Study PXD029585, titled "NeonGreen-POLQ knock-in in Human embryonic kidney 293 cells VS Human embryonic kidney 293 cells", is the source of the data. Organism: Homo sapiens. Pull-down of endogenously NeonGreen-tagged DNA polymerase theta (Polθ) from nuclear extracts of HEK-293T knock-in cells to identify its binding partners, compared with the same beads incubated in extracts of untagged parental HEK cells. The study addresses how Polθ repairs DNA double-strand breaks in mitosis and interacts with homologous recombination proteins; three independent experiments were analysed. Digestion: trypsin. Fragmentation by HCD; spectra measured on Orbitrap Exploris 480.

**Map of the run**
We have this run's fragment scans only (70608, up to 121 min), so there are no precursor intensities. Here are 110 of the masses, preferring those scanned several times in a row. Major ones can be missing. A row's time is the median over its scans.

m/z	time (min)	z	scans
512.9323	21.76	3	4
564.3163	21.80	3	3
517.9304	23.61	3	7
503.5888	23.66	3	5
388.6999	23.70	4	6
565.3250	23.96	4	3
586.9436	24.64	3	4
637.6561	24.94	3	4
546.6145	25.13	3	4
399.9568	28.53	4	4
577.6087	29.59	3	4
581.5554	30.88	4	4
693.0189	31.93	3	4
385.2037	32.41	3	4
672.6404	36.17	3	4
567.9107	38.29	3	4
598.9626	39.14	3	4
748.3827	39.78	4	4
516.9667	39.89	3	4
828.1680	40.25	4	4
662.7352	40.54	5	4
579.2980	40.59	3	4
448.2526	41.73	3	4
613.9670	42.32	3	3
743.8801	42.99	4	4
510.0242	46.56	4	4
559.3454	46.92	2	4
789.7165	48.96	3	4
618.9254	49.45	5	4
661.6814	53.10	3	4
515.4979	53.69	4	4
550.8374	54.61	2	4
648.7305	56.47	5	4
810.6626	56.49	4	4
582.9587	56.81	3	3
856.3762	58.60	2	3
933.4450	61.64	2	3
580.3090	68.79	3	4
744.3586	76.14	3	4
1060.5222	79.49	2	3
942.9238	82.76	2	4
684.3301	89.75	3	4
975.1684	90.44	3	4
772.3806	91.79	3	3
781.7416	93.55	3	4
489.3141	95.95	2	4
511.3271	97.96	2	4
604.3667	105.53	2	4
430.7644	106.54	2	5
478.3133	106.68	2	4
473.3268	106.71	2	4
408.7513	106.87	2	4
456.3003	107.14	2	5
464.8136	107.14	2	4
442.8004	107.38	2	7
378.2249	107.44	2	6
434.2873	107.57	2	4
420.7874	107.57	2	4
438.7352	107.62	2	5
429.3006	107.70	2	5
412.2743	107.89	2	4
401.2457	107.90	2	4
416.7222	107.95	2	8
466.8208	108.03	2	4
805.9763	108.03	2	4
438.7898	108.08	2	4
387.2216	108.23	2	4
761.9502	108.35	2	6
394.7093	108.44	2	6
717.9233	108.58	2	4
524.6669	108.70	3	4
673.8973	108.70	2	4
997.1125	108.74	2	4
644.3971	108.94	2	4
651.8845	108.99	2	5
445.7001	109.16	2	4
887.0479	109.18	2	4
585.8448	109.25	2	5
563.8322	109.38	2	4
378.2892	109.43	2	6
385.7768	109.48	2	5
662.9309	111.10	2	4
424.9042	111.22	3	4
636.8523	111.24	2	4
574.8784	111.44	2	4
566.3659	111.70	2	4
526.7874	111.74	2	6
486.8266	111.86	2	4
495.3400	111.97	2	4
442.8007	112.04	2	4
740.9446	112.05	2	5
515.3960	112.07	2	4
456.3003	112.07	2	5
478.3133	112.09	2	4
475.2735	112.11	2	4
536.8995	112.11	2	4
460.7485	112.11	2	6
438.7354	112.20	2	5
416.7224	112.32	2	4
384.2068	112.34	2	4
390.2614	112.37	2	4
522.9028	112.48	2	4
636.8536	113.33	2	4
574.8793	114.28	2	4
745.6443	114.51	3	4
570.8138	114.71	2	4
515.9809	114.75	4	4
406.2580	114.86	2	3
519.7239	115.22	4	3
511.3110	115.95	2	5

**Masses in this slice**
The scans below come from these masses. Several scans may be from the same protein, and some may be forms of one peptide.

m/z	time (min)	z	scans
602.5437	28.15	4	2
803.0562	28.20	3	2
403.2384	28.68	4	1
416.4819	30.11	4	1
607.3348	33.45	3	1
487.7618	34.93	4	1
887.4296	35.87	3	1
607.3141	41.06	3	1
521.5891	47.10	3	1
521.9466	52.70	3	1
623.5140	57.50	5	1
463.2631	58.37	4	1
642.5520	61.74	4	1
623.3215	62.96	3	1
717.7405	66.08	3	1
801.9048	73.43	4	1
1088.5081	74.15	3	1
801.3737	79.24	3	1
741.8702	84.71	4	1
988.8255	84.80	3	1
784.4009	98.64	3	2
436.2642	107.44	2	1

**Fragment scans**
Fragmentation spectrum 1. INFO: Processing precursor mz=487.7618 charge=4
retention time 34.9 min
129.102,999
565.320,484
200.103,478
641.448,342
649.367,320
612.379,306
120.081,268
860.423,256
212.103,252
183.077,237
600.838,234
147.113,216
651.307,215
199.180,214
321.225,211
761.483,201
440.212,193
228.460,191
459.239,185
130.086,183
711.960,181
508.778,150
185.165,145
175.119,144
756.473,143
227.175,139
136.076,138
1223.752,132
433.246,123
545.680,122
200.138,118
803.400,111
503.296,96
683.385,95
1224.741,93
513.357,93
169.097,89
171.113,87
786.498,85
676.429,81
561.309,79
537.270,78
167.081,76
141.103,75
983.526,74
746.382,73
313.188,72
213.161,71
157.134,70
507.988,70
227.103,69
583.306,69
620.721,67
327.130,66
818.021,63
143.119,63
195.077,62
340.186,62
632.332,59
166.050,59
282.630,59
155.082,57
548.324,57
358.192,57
Top candidate: NPDIPNPALAQREEQKK
Chance of being right: 99%
Other contenders: none
Assigned peaks:
| m/z | ion |
|---|---|
| 147.113 | y_1 +K |
| 508.778 | y_8^2 |
| 565.320 | y_9^2 +L |
| 600.838 | y_10^2 +A |
| 649.367 | y_11^2 +P |
| 433.246 | y_11^3 |
| 212.103 | b_2 +NP |
| 327.130 | b_3 +D |
| 440.212 | b_4 +I |
| 537.270 | b_5 +P |
| 651.307 | b_6 +N |
| 129.102 | y_1-H2O |
| 130.086 | y_1-NH3 |
| 195.077 | b_2-NH3 |
| 313.188 | int LAQ |

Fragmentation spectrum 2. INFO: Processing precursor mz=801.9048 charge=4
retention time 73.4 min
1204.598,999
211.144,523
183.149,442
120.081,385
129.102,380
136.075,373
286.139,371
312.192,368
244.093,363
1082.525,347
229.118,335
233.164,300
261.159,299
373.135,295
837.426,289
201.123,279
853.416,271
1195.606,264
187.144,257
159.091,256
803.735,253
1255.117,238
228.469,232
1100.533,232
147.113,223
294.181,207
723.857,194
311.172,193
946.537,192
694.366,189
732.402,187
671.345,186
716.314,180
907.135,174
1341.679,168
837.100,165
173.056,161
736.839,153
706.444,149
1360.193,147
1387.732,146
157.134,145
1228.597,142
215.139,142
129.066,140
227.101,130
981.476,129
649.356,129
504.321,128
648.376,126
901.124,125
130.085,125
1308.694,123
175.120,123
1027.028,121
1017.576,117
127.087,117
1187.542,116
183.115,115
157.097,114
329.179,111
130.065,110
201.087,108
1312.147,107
Top candidate: IDGAEPLTPEETEEKEKLLTQGFTNWTK
Chance of being right: 90%
Other contenders: none
Assigned peaks:
| m/z | ion |
|---|---|
| 147.113 | y_1 +K |
| 853.416 | y_7 |
| 981.476 | y_8 +Q |
| 1082.525 | y_9 +T |
| 1195.606 | y_10 +L |
| 1308.694 | y_11 +L |
| 1027.028 | y_17^2 |
| 1204.598 | y_20^2 +PEE |
| 1255.117 | y_21^2 +T |
| 1360.193 | y_23^2 +PL |
| 907.135 | y_23^3 |
| 229.118 | b_2 +ID |
| 286.139 | b_3 +G |
| 803.735 | b_22^3 |
| 129.102 | y_1-H2O |
| 130.085 | y_1-NH3 |
| 201.123 | a_2 |
| 244.093 | int DGA |
| 294.181 | int PLT-H2O |
| 312.192 | int PLT |
| 373.135 | int DGAE |
| 120.081 | immonium F |
| 159.091 | immonium W |

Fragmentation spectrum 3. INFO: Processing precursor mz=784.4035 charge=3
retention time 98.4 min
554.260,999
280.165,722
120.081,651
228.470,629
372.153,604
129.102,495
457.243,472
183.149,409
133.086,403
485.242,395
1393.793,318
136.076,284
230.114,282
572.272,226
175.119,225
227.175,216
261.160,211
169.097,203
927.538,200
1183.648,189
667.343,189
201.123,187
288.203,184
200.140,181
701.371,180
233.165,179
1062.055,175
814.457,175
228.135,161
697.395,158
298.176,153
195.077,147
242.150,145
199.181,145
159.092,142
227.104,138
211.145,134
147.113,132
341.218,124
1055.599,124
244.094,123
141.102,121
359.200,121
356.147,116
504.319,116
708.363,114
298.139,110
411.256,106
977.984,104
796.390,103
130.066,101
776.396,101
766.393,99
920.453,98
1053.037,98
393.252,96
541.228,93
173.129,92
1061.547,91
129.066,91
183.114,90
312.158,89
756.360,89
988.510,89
Top candidate: TQPAENESTPIQQLLEHFLR
Chance of being right: 90%
Other contenders: none
Assigned peaks:
| m/z | ion |
|---|---|
| 175.119 | y_1 +R |
| 288.203 | y_2 +L |
| 701.371 | y_5 +EHF |
| 814.457 | y_6 +L |
| 927.538 | y_7 +L |
| 1055.599 | y_8 +Q |
| 1183.648 | y_9 +Q |
| 1393.793 | y_11 +PI |
| 697.395 | y_11^2 |
| 1061.547 | y_18^2 |
| 230.114 | b_2 +TQ |
| 1053.037 | y_18-NH3^2 |
| 298.139 | int PAE |
| 541.228 | int PAENE |
| 120.081 | immonium F |
| 1062.055 | y_18^2 iso1 |

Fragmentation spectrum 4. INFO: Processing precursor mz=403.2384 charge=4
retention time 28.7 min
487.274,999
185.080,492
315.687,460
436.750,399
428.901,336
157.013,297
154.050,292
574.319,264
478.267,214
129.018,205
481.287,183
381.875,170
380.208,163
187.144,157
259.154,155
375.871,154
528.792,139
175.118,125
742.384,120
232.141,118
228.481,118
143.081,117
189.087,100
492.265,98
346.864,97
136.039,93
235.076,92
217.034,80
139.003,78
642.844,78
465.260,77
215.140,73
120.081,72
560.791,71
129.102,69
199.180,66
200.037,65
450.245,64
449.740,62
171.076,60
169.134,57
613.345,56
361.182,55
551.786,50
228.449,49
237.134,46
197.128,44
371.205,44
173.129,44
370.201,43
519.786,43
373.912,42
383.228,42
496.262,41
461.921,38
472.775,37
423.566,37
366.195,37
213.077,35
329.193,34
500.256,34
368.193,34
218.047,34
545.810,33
Top candidate: LLVHGEPVIRPHSR
Chance of being right: 99%
Other contenders: none
Assigned peaks:
| m/z | ion |
|---|---|
| 175.118 | y_1 +R |
| 496.262 | y_4 +PHS |
| 383.228 | y_6^2 +IR |
| 481.287 | y_8^2 +PV |
| 545.810 | y_9^2 +E |
| 574.319 | y_10^2 +G |
| 642.844 | y_11^2 +H |
| 428.901 | y_11^3 |
| 461.921 | y_12^3 +V |
| 472.775 | y_8-NH3^2 |
| 199.180 | a_2 |

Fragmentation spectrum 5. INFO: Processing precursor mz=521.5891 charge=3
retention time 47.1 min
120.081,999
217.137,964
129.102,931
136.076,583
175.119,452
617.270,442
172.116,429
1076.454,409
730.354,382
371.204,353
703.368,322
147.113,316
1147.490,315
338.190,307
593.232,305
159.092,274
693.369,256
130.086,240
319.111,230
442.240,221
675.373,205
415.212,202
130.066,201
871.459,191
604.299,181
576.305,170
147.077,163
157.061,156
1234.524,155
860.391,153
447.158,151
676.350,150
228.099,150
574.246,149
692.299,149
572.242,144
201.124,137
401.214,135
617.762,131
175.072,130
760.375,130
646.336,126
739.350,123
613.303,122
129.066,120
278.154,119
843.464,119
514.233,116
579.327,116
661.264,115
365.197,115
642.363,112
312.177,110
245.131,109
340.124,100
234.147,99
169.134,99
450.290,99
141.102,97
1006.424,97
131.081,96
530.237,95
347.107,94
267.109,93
Top candidate: STLHNWMNEFKR
Chance of being right: 90%
Other contenders: none
Assigned peaks:
| m/z | ion |
|---|---|
| 175.119 | y_1 +R |
| 450.290 | y_3 +FK |
| 579.327 | y_4 +E |
| 693.369 | y_5 +N |
| 739.350 | b_6 |
| 676.350 | y_5-NH3 |
| 120.081 | immonium F |
| 159.092 | immonium W |

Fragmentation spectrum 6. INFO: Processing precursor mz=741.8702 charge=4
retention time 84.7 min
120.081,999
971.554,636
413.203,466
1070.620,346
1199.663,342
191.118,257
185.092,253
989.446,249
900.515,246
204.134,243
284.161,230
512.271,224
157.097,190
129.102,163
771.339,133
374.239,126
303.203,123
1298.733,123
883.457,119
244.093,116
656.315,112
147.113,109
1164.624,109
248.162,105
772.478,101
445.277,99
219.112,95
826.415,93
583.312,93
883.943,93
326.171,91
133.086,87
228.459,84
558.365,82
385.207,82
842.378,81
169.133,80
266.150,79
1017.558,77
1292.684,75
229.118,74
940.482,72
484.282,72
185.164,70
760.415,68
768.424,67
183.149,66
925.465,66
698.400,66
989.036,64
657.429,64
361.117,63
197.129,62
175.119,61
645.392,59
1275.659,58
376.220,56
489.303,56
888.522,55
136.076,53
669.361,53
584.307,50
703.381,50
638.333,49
Top candidate: FADTRPWDPLNDMIQFEKDGVIQTK
Chance of being right: 99%
Other contenders: none
Assigned peaks:
| m/z | ion |
|---|---|
| 147.113 | y_1 +K |
| 248.162 | y_2 +T |
| 376.220 | y_3 +Q |
| 489.303 | y_4 +I |
| 645.392 | y_6 +GV |
| 760.415 | y_7 +D |
| 888.522 | y_8 +K |
| 1017.558 | y_9 +E |
| 1164.624 | y_10 +F |
| 1292.684 | y_11 +Q |
| 703.381 | y_12^2 +I |
| 826.415 | y_14^2 +DM |
| 219.112 | b_2 +FA |
| 989.446 | b_8 |
| 129.102 | y_1-H2O |
| 1275.659 | y_11-NH3 |
| 638.333 | y_11-NH3^2 |
| 771.339 | b_13-H2O^2 |
| 191.118 | a_2 |
| 326.171 | int DPL |
| 361.117 | int NDM |
| 385.207 | int DGVI |
| 120.081 | immonium F |
Apparently also in the isolation window: SPVEVAQDVLAAVGK [z=2] - b_2 185.092, y_2 204.134, b_3 284.161, y_3 303.203, y_4 374.239, b_4 413.203, y_5 445.277, b_5 512.271, b_6 583.312, y_7 657.429, y_9 900.515, b_9 925.465, y_10 971.554, y_11 1070.620, y_12 1199.663, y_13 1298.733

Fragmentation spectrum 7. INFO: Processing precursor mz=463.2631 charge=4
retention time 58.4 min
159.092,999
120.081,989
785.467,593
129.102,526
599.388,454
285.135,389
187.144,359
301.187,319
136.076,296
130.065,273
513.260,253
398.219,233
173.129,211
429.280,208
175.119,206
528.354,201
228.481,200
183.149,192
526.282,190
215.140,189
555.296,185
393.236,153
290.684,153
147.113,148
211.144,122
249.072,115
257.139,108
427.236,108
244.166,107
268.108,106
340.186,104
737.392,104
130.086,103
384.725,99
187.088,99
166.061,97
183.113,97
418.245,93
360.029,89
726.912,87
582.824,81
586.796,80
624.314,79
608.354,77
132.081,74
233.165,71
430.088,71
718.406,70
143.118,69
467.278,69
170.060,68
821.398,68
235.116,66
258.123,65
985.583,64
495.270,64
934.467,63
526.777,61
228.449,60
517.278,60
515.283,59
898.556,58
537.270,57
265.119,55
Top candidate: LFHPLEQSIWAVKGPK
Chance of being right: 99%
Other contenders: none
Assigned peaks:
| m/z | ion |
|---|---|
| 147.113 | y_1 +K |
| 244.166 | y_2 +P |
| 301.187 | y_3 +G |
| 429.280 | y_4 +K |
| 528.354 | y_5 +V |
| 599.388 | y_6 +A |
| 785.467 | y_7 +W |
| 393.236 | y_7^2 |
| 898.556 | y_8 +I |
| 985.583 | y_9 +S |
| 726.912 | y_13^2 |
| 398.219 | b_3 +LFH |
| 495.270 | b_4 +P |
| 608.354 | b_5 +L |
| 737.392 | b_6 +E |
| 129.102 | y_1-H2O |
| 130.086 | y_1-NH3 |
| 384.725 | y_7-NH3^2 |
| 718.406 | y_13-NH3^2 |
| 934.467 | b_8-H2O |
| 233.165 | a_2 |
| 467.278 | a_4 |
| 183.149 | int PL-CO |
| 211.144 | int PL |
| 257.139 | int FH-CO |
| 258.123 | int WA |
| 285.135 | int FH |
| 340.186 | int PLE |
| 120.081 | immonium F |
| 159.092 | immonium W |

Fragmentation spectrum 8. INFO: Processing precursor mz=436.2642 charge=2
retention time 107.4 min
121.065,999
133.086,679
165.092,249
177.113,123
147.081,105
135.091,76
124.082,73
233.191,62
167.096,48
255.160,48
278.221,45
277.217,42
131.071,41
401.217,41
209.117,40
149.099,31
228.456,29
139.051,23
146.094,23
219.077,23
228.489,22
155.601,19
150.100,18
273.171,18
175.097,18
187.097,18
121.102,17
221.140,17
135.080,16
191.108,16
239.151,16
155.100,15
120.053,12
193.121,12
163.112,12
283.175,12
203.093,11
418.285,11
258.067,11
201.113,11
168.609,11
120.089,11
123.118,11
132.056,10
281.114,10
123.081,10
Top candidate: unknown

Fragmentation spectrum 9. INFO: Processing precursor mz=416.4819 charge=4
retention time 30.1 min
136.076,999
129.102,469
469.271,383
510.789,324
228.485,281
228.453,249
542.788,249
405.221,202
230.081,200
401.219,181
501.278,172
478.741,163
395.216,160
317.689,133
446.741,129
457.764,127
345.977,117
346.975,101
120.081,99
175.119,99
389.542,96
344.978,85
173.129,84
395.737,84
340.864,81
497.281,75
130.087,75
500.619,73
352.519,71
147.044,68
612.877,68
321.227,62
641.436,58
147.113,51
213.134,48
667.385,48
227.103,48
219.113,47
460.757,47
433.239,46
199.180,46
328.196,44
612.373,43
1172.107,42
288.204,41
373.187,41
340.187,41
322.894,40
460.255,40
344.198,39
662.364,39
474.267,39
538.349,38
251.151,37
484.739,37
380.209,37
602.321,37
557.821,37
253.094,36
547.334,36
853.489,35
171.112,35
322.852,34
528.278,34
Top candidate: unidentified

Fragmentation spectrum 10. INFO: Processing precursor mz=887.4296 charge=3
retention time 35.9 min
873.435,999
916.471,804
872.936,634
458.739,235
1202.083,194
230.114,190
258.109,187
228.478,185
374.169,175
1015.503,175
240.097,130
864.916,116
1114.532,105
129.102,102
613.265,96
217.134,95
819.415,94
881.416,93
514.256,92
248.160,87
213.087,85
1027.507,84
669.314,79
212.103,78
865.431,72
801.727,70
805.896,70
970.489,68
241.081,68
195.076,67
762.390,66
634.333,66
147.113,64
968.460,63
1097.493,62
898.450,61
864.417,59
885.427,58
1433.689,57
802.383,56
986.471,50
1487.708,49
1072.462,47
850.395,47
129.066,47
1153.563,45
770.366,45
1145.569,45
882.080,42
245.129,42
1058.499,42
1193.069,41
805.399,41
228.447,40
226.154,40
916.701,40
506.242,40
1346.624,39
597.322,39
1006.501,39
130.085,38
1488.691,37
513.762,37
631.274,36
Top candidate: QEPFEPKEEISGSGTQPGGAKEETK
Chance of being right: 99%
Other contenders: none
Assigned peaks:
| m/z | ion |
|---|---|
| 147.113 | y_1 +K |
| 248.160 | y_2 +T |
| 506.242 | y_4 +EE |
| 634.333 | y_5 +K |
| 762.390 | y_7 +GA |
| 819.415 | y_8 +G |
| 916.471 | y_9 +P |
| 458.739 | y_9^2 |
| 1145.569 | y_11 +TQ |
| 1433.689 | y_15 |
| 1015.503 | y_20^2 |
| 1153.563 | y_22^2 +FE |
| 1202.083 | y_23^2 +P |
| 801.727 | y_23^3 |
| 258.109 | b_2 +QE |
| 631.274 | b_5 +PFE |
| 129.102 | y_1-H2O |
| 130.085 | y_1-NH3 |
| 802.383 | y_8-NH3 |
| 898.450 | y_9-H2O |
| 1027.507 | y_10-NH3 |
| 513.762 | y_10-H2O^2 |
| 514.256 | y_10-NH3^2 |
| 1006.501 | y_20-H2O^2 |
| 1193.069 | y_23-H2O^2 |
| 240.097 | b_2-H2O |
| 241.081 | b_2-NH3 |
| 613.265 | b_5-H2O |
| 1097.493 | b_9-NH3 |
| 230.114 | a_2 |
| 881.416 | p-H2O^3 |
| 129.066 | int GA |
| 212.103 | int PGG |
| 217.134 | int PF-CO |
| 226.154 | int PK |
| 245.129 | int PF |
| 374.169 | int EPF |
| 597.322 | int PKEEI |

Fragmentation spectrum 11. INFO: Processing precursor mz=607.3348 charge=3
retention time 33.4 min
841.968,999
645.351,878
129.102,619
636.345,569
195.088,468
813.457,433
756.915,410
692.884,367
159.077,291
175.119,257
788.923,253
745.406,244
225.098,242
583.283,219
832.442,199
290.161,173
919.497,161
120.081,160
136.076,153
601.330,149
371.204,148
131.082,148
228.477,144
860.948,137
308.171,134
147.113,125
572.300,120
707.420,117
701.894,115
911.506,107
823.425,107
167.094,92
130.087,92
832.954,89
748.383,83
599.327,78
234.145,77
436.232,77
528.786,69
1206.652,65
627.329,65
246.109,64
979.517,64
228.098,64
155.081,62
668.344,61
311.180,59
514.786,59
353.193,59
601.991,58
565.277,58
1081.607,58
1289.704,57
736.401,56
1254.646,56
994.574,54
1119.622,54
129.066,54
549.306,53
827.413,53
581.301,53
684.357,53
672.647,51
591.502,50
Top candidate: HGLQLGAQSPGRGTTLAR
Chance of being right: 90%
Other contenders: none
Assigned peaks:
| m/z | ion |
|---|---|
| 175.119 | y_1 +R |
| 636.345 | y_13^2 |
| 692.884 | y_14^2 +L |
| 756.915 | y_15^2 +Q |
| 813.457 | y_16^2 +L |
| 841.968 | y_17^2 +G |
| 195.088 | b_2 +HG |
| 308.171 | b_3 +L |
| 436.232 | b_4 +Q |
| 911.506 | y_9-NH3 |
| 599.327 | y_12-NH3^2 |
| 1254.646 | y_13-NH3 |
| 832.954 | y_17-H2O^2 |
| 290.161 | b_3-H2O |
| 167.094 | a_2 |
| 601.330 | p-H2O^3 |
| 129.066 | int GA |
| 155.081 | int PG |
| 311.180 | int PGR |
Apparently also in the isolation window: TGSSSLPGRPSVIPDHSK [z=3] - y_1 147.113, b_2 159.077, y_2 234.145, b_3 246.109, y_3 371.204, y_5 583.283, y_9 979.517, y_12 1289.704

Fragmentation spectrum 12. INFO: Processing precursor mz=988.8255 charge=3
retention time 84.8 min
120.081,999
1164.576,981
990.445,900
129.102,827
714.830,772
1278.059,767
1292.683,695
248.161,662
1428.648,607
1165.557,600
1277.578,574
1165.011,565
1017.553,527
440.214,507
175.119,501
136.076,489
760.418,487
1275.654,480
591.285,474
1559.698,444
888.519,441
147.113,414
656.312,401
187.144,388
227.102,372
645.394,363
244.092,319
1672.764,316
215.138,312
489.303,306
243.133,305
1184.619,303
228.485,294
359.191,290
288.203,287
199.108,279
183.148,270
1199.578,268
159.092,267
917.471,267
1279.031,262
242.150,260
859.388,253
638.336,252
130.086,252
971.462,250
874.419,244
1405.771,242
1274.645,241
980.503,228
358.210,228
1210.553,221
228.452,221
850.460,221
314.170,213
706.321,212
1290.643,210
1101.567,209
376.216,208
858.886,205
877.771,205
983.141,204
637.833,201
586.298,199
The same neutral mass as scan 6, in a different charge state and at about the same time. Recurring here: scan 6's y_2, y_3, y_4, y_6, y_7, y_8, y_9 and y_11.
Top candidate: FADTRPWDPLNDMIQFEKDGVIQTK
Chance of being right: 99%
Other contenders: none
Assigned peaks:
| m/z | ion |
|---|---|
| 147.113 | y_1 +K |
| 248.161 | y_2 +T |
| 376.216 | y_3 +Q |
| 489.303 | y_4 +I |
| 645.394 | y_6 +GV |
| 760.418 | y_7 +D |
| 888.519 | y_8 +K |
| 1017.553 | y_9 +E |
| 1292.683 | y_11 +QF |
| 1405.771 | y_12 +I |
| 591.285 | b_5 |
| 874.419 | b_7 +PW |
| 1199.578 | b_10 +DPL |
| 1428.648 | b_12 +ND |
| 714.830 | b_12^2 |
| 1559.698 | b_13 +M |
| 1672.764 | b_14 +I |
| 129.102 | y_1-H2O |
| 130.086 | y_1-NH3 |
| 358.210 | y_3-H2O |
| 359.191 | y_3-NH3 |
| 1275.654 | y_11-NH3 |
| 637.833 | y_11-H2O^2 |
| 638.336 | y_11-NH3^2 |
| 706.321 | b_12-NH3^2 |
| 983.141 | p-NH3^3 |
| 242.150 | int IQ |
| 440.214 | int DPLN |
| 120.081 | immonium F |
| 159.092 | immonium W |

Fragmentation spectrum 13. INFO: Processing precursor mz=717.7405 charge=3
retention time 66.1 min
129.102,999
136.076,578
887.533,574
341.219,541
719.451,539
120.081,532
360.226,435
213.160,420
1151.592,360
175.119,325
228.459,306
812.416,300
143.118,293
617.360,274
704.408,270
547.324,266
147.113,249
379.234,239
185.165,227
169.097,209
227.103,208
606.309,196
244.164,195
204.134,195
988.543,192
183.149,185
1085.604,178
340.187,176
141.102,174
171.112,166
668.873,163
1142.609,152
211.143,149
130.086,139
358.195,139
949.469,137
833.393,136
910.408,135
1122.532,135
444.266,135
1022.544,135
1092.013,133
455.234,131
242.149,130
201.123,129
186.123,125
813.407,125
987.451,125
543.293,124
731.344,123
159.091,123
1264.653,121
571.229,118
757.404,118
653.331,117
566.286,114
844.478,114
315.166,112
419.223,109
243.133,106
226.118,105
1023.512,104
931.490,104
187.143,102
Top candidate: KLPEGESAPLELPAPPALPPK
Chance of being right: 90%
Other contenders: none
Assigned peaks:
| m/z | ion |
|---|---|
| 147.113 | y_1 +K |
| 244.164 | y_2 +P |
| 341.219 | y_3 +P |
| 171.112 | y_3^2 |
| 719.451 | y_7 |
| 360.226 | y_7^2 |
| 887.533 | y_9 +PA |
| 444.266 | y_9^2 |
| 812.416 | b_8 |
| 455.234 | b_9^2 +P |
| 1022.544 | b_10 +L |
| 1151.592 | b_11 +E |
| 1264.653 | b_12 +L |
| 129.102 | y_1-H2O |
| 130.086 | y_1-NH3 |
| 340.187 | int LPE |
| 379.234 | int LPAP |
| 547.324 | int PAPPAL |

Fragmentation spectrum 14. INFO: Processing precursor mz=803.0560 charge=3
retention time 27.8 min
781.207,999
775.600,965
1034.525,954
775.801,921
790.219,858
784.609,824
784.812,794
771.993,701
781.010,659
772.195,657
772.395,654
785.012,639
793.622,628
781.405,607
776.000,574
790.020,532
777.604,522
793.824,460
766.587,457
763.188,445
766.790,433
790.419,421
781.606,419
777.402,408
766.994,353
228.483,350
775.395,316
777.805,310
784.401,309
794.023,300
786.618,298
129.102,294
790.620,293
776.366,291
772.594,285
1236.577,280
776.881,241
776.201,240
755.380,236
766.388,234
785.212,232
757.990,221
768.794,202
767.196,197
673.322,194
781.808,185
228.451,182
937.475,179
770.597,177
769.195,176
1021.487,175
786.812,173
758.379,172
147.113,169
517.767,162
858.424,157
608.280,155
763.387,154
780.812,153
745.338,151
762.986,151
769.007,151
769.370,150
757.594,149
Top candidate: SGPSAHAHLYSQHPSFQTQQAK
Chance of being right: 90%
Other contenders: none
Assigned peaks:
| m/z | ion |
|---|---|
| 147.113 | y_1 +K |
| 937.475 | y_8 |
| 1034.525 | y_9 +P |
| 517.767 | y_9^2 |
| 608.280 | b_7 |
| 745.338 | b_8 +H |
| 858.424 | b_9 +L |
| 1021.487 | b_10 +Y |
| 1236.577 | b_12 +SQ |
| 129.102 | y_1-H2O |

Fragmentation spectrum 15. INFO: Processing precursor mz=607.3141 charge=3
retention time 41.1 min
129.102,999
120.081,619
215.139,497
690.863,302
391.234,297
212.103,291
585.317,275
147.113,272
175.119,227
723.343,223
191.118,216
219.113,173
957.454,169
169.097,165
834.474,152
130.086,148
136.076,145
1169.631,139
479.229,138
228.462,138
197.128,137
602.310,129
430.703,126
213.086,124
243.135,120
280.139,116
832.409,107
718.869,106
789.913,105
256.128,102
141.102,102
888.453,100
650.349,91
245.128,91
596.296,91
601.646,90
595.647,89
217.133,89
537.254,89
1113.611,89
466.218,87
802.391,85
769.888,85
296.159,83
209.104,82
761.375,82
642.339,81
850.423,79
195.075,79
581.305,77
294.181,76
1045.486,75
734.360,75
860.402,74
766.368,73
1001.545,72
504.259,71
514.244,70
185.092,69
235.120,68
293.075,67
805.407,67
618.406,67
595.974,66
Relative to scan 1, the neutral mass is about 128.10 Da lighter. The peaks in common include scan 1's b_2 and y_1. Shifted by that mass, divided by the ion's charge: scan 1's y_11^2 to 585.317 (y_10^2 here).
Top candidate: NPDIPNPALAQREEQK
Chance of being right: 90%
Other contenders: none
Assigned peaks:
| m/z | ion |
|---|---|
| 147.113 | y_1 +K |
| 888.453 | y_7 |
| 1001.545 | y_8 +L |
| 1169.631 | y_10 +PA |
| 585.317 | y_10^2 |
| 642.339 | y_11^2 +N |
| 690.863 | y_12^2 +P |
| 212.103 | b_2 +NP |
| 129.102 | y_1-H2O |
| 130.086 | y_1-NH3 |
| 195.075 | b_2-NH3 |

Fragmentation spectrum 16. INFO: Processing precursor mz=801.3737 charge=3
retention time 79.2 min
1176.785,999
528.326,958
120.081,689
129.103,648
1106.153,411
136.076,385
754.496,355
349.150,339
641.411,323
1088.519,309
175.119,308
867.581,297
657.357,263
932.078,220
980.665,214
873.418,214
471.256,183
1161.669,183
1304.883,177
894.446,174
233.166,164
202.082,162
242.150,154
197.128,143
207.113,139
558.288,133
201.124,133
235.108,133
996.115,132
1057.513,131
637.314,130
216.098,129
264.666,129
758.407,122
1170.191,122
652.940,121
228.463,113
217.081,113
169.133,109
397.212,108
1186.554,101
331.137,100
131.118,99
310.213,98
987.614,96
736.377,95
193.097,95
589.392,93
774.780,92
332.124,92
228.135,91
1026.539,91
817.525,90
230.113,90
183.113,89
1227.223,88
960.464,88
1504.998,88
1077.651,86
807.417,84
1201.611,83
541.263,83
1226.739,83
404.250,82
Top candidate: EVEGKSPEEVMEYSAVFWER selected as M+1
Chance of being right: 90%
Other contenders: none
Assigned peaks:
| m/z | ion |
|---|---|
| 175.119 | y_1 +R |
| 637.314 | y_4 +FWE |
| 736.377 | y_5 +V |
| 807.417 | y_6 +A |
| 894.446 | y_7 +S |
| 1057.513 | y_8 +Y |
| 1186.554 | y_9 +E |
| 201.124 | a_2 |
| 120.081 | immonium F |
| 136.076 | immonium Y |

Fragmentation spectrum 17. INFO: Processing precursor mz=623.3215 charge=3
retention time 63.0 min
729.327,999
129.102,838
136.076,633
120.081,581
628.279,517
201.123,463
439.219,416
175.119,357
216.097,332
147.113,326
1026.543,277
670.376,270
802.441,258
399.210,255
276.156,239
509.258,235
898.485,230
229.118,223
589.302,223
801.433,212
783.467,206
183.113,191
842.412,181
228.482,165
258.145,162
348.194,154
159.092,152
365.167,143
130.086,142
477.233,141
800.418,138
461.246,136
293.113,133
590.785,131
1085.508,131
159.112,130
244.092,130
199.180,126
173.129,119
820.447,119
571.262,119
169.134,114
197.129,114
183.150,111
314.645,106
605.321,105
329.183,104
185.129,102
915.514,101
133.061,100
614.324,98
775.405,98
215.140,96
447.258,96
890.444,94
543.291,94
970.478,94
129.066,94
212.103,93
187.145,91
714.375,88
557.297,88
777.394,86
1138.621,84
Top candidate: KVVDDLLDQITGGDHSR
Chance of being right: 99%
Other contenders: none
Assigned peaks:
| m/z | ion |
|---|---|
| 175.119 | y_1 +R |
| 399.210 | y_3 +HS |
| 571.262 | y_5 +GD |
| 628.279 | y_6 +G |
| 314.645 | y_6^2 |
| 729.327 | y_7 +T |
| 365.167 | y_7^2 |
| 842.412 | y_8 +I |
| 970.478 | y_9 +Q |
| 1085.508 | y_10 +D |
| 557.297 | b_5 |
| 670.376 | b_6 +L |
| 783.467 | b_7 +L |
| 898.485 | b_8 +D |
| 1026.543 | b_9 +Q |
| 477.233 | y_9-NH3^2 |
| 590.785 | y_11-H2O^2 |
| 216.097 | int TGG |
| 329.183 | int ITGG |

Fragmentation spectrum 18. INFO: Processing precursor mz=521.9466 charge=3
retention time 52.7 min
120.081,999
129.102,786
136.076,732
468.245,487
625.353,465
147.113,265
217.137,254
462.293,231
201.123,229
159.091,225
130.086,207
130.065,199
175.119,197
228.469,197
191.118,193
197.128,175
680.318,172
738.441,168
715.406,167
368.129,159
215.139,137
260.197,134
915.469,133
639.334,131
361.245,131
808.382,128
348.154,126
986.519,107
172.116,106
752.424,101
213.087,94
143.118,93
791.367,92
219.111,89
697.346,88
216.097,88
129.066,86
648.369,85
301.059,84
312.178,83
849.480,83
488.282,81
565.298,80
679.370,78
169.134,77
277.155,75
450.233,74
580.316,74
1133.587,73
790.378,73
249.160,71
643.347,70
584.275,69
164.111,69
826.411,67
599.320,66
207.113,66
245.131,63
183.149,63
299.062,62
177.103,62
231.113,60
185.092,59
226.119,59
Top candidate: ELKDPDQLYTTLK
Chance of being right: 99%
Other contenders: none
Assigned peaks:
| m/z | ion |
|---|---|
| 147.113 | y_1 +K |
| 260.197 | y_2 +L |
| 361.245 | y_3 +T |
| 462.293 | y_4 +T |
| 625.353 | y_5 +Y |
| 738.441 | y_6 +L |
| 129.102 | y_1-H2O |
| 130.086 | y_1-NH3 |
| 849.480 | y_7-NH3 |
| 468.245 | b_4-H2O |
| 565.298 | b_5-H2O |
| 808.382 | b_7-H2O |
| 215.139 | a_2 |
| 136.076 | immonium Y |

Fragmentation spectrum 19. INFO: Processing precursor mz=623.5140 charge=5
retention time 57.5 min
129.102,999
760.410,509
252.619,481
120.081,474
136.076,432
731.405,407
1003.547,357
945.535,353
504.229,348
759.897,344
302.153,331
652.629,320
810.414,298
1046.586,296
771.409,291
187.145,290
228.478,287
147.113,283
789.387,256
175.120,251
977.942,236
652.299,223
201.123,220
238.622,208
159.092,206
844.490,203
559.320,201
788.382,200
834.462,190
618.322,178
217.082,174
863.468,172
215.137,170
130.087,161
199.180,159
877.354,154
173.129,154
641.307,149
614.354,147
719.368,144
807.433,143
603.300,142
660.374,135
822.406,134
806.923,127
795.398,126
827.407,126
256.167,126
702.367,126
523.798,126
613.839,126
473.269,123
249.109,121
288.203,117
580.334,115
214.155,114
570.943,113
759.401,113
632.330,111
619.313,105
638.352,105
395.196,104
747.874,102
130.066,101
Top candidate: HGATHVFASKESELTDEDITTILERGEK
Chance of being right: 90%
Other contenders: none
Assigned peaks:
| m/z | ion |
|---|---|
| 147.113 | y_1 +K |
| 618.322 | y_5 |
| 731.405 | y_6 +L |
| 844.490 | y_7 +I |
| 945.535 | y_8 +T |
| 473.269 | y_8^2 |
| 1046.586 | y_9 +T |
| 523.798 | y_9^2 |
| 580.334 | y_10^2 +I |
| 702.367 | y_12^2 +ED |
| 759.897 | y_13^2 +D |
| 810.414 | y_14^2 +T |
| 504.229 | b_5 |
| 252.619 | b_5^2 |
| 603.300 | b_6 +V |
| 302.153 | b_6^2 |
| 747.874 | b_14^2 |
| 570.943 | b_16^3 +TD |
| 977.942 | b_18^2 +ED |
| 652.299 | b_18^3 |
| 129.102 | y_1-H2O |
| 130.087 | y_1-NH3 |
| 130.066 | y_2-NH3^2 |
| 789.387 | b_15-H2O^2 |
| 187.145 | int LT-CO |
| 215.137 | int LT |
| 217.082 | int ES |
| 120.081 | immonium F |
| 652.629 | b_18^3 iso1 |

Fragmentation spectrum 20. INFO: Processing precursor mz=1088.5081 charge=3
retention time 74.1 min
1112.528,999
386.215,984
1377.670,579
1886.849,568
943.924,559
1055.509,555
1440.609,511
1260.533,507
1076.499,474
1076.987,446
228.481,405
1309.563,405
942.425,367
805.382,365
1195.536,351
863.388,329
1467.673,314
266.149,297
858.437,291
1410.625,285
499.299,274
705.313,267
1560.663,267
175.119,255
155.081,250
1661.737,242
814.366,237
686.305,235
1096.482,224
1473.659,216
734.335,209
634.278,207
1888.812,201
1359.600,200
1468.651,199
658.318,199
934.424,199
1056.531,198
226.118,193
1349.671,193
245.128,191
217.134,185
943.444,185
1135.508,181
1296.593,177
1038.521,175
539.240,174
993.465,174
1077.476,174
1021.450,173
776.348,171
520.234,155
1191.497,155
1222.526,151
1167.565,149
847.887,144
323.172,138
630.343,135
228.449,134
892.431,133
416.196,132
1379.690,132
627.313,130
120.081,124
Top candidate: AGMAAHFQQLGPPAPGATSNVCPT(-h2o)CPM(ox)MLPNR
Chance of being right: 60%
Other contenders: AGMAAHFQQLGPPAPGATSNVCPT(-h2o)CPMM(ox)LPNR (confidence 10%); AGMAAHFQQLGPPAPGATSNVCP(ox)T(-h2o)CPMMLPNR (confidence 10%)
Localization is not certain.
Assigned peaks (first sequence):
| m/z | ion |
|---|---|
| 175.119 | y_1 +R |
| 386.215 | y_3 +PN |
| 499.299 | y_4 +L |
| 630.343 | y_5 +M |
| 1260.533 | y_11 |
| 1359.600 | y_12 +V |
| 1473.659 | y_13 +N |
| 1560.663 | y_14 +S |
| 1661.737 | y_15 +T |
| 1886.849 | y_18 +PGA |
| 943.924 | y_18^2 |
| 1076.499 | y_21^2 +PPA |
| 539.240 | b_6 |
| 686.305 | b_7 +F |
| 814.366 | b_8 +Q |
| 942.425 | b_9 +Q |
| 1055.509 | b_10 +L |
| 1112.528 | b_11 +G |
| 1377.670 | b_14 +PPA |
| 1195.536 | b_25^2 |
| 1096.482 | y_22-NH3^2 |
| 658.318 | a_7 |
| 1349.671 | a_14 |
| 155.081 | int GP |
| 226.118 | int APG |
| 266.149 | int PPA |
| 323.172 | int GPPA |
| 120.081 | immonium F |

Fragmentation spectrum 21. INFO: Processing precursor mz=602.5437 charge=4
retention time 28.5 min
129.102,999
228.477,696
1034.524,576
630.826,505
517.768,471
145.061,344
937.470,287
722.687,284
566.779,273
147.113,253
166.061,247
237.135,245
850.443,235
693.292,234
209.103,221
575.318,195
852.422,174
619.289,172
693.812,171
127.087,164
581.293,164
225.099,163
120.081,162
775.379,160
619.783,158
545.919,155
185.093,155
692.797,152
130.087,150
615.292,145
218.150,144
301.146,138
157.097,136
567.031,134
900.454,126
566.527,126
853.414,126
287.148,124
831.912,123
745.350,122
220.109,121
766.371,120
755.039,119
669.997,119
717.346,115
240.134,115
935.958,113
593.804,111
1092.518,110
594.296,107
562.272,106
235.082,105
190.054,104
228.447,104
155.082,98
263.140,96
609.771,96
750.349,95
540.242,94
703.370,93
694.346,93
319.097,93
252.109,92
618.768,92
The same neutral mass as scan 14, at another charge. Shared peaks include scan 14's b_8, y_1, y_8, y_9 and y_9^2.
Top candidate: SGPSAHAHLYSQHPSFQTQQAK
Chance of being right: 99%
Other contenders: none
Assigned peaks:
| m/z | ion |
|---|---|
| 147.113 | y_1 +K |
| 218.150 | y_2 +A |
| 575.318 | y_5 +TQQ |
| 703.370 | y_6 +Q |
| 850.443 | y_7 +F |
| 937.470 | y_8 +S |
| 1034.524 | y_9 +P |
| 517.768 | y_9^2 |
| 775.379 | y_13^2 |
| 831.912 | y_14^2 +L |
| 900.454 | y_15^2 +H |
| 935.958 | y_16^2 +A |
| 669.997 | y_17^3 +H |
| 722.687 | y_19^3 +SA |
| 755.039 | y_20^3 +P |
| 566.527 | y_20^4 |
| 145.061 | b_2 +SG |
| 745.350 | b_8 |
| 129.102 | y_1-H2O |
| 130.087 | y_1-NH3 |
| 766.371 | y_13-H2O^2 |
| 717.346 | a_8 |
| 120.081 | immonium F |
| 566.779 | y_20^4 iso1 |
| 567.031 | y_20^4 iso2 |

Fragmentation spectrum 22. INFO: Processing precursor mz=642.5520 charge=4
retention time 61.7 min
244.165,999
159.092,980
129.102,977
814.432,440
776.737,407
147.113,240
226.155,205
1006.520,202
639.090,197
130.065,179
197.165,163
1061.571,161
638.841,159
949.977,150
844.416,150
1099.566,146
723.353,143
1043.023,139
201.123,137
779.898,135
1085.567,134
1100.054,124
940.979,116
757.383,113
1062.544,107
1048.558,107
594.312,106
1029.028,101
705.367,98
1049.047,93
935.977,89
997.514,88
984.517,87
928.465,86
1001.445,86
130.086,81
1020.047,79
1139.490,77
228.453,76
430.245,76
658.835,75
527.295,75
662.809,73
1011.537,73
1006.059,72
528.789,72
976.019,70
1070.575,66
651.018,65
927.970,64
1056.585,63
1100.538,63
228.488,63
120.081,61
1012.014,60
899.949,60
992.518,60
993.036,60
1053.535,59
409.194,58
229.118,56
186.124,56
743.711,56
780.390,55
Top candidate: ERQITEEDLEGKTEEEIEMMK
Chance of being right: 90%
Other contenders: none
Assigned peaks:
| m/z | ion |
|---|---|
| 147.113 | y_1 +K |
| 409.194 | y_3 +MM |
| 1139.490 | y_9 |
| 662.809 | y_11^2 +GK |
| 527.295 | b_4 |
| 757.383 | b_6 +TE |
| 1001.445 | b_8 +ED |
| 129.102 | y_1-H2O |
| 130.086 | y_1-NH3 |

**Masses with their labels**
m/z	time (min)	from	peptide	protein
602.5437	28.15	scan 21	SGPSAHAHLYSQHPSFQTQQAK	ZNF687
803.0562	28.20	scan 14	SGPSAHAHLYSQHPSFQTQQAK	ZNF687
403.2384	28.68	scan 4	LLVHGEPVIRPHSR	SREBF2
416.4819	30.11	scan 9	unassigned	-
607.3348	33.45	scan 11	HGLQLGAQSPGRGTTLAR	ZNF687
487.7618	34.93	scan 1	NPDIPNPALAQREEQKK	SMARCA1
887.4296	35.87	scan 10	QEPFEPKEEISGSGTQPGGAKEETK	ZBTB9
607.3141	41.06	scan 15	NPDIPNPALAQREEQK	SMARCA1
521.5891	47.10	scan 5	STLHNWMNEFKR	SMARCA1
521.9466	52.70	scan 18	ELKDPDQLYTTLK	KAT2A
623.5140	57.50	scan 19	HGATHVFASKESELTDEDITTILERGEK	SMARCA1
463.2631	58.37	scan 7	LFHPLEQSIWAVKGPK	OSBPL8
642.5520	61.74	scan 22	ERQITEEDLEGKTEEEIEMMK	SNRNP27
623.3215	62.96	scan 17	KVVDDLLDQITGGDHSR	BRD9
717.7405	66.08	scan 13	KLPEGESAPLELPAPPALPPK	ZBTB9
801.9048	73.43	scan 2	IDGAEPLTPEETEEKEKLLTQGFTNWTK	SMARCA1
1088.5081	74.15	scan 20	AGMAAHFQQLGPPAPGATSNVCPT(-h2o)CPM(ox)MLPNR (site uncertain)	ZNF687
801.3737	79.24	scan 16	EVEGKSPEEVMEYSAVFWER selected as M+1	SMARCA1
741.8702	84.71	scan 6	FADTRPWDPLNDMIQFEKDGVIQTK	OSBPL8
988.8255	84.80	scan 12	FADTRPWDPLNDMIQFEKDGVIQTK	OSBPL8
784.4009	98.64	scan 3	TQPAENESTPIQQLLEHFLR	BRD9
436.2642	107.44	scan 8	unassigned	-

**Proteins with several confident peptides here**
- Scans 1, 2, 5, 15, 16 and 19: 6 peptides of SWI/SNF-related matrix-associated actin-dependent regulator of chromatin subfamily A member 1 (SMARCA1, P28370). These scans cover residues 242-253, 659-686, 806-850 and 874-893 of its 1042 residues.
- Scans 3 and 17: 2 peptides of Bromodomain-containing protein 9 (BRD9, Q9H8M2). These scans cover residues 131-150 and 438-454 of its 597 residues.
- Scans 6, 7 and 12: 2 peptides of Oxysterol-binding protein-related protein 8 (OSBPL8, Q9BZF1). These scans cover residues 212-227 and 745-769 of its 889 residues.
- Scans 10 and 13: 2 peptides of Zinc finger and BTB domain-containing protein 9 (ZBTB9, Q96C00). These scans cover residues 261-281 and 287-311 of its 473 residues.
- Scans 11, 14, 20 and 21: 3 peptides of Zinc finger protein 687 (ZNF687, Q8N1G0). These scans cover residues 686-717, 803-824 and 1049-1066 of its 1237 residues.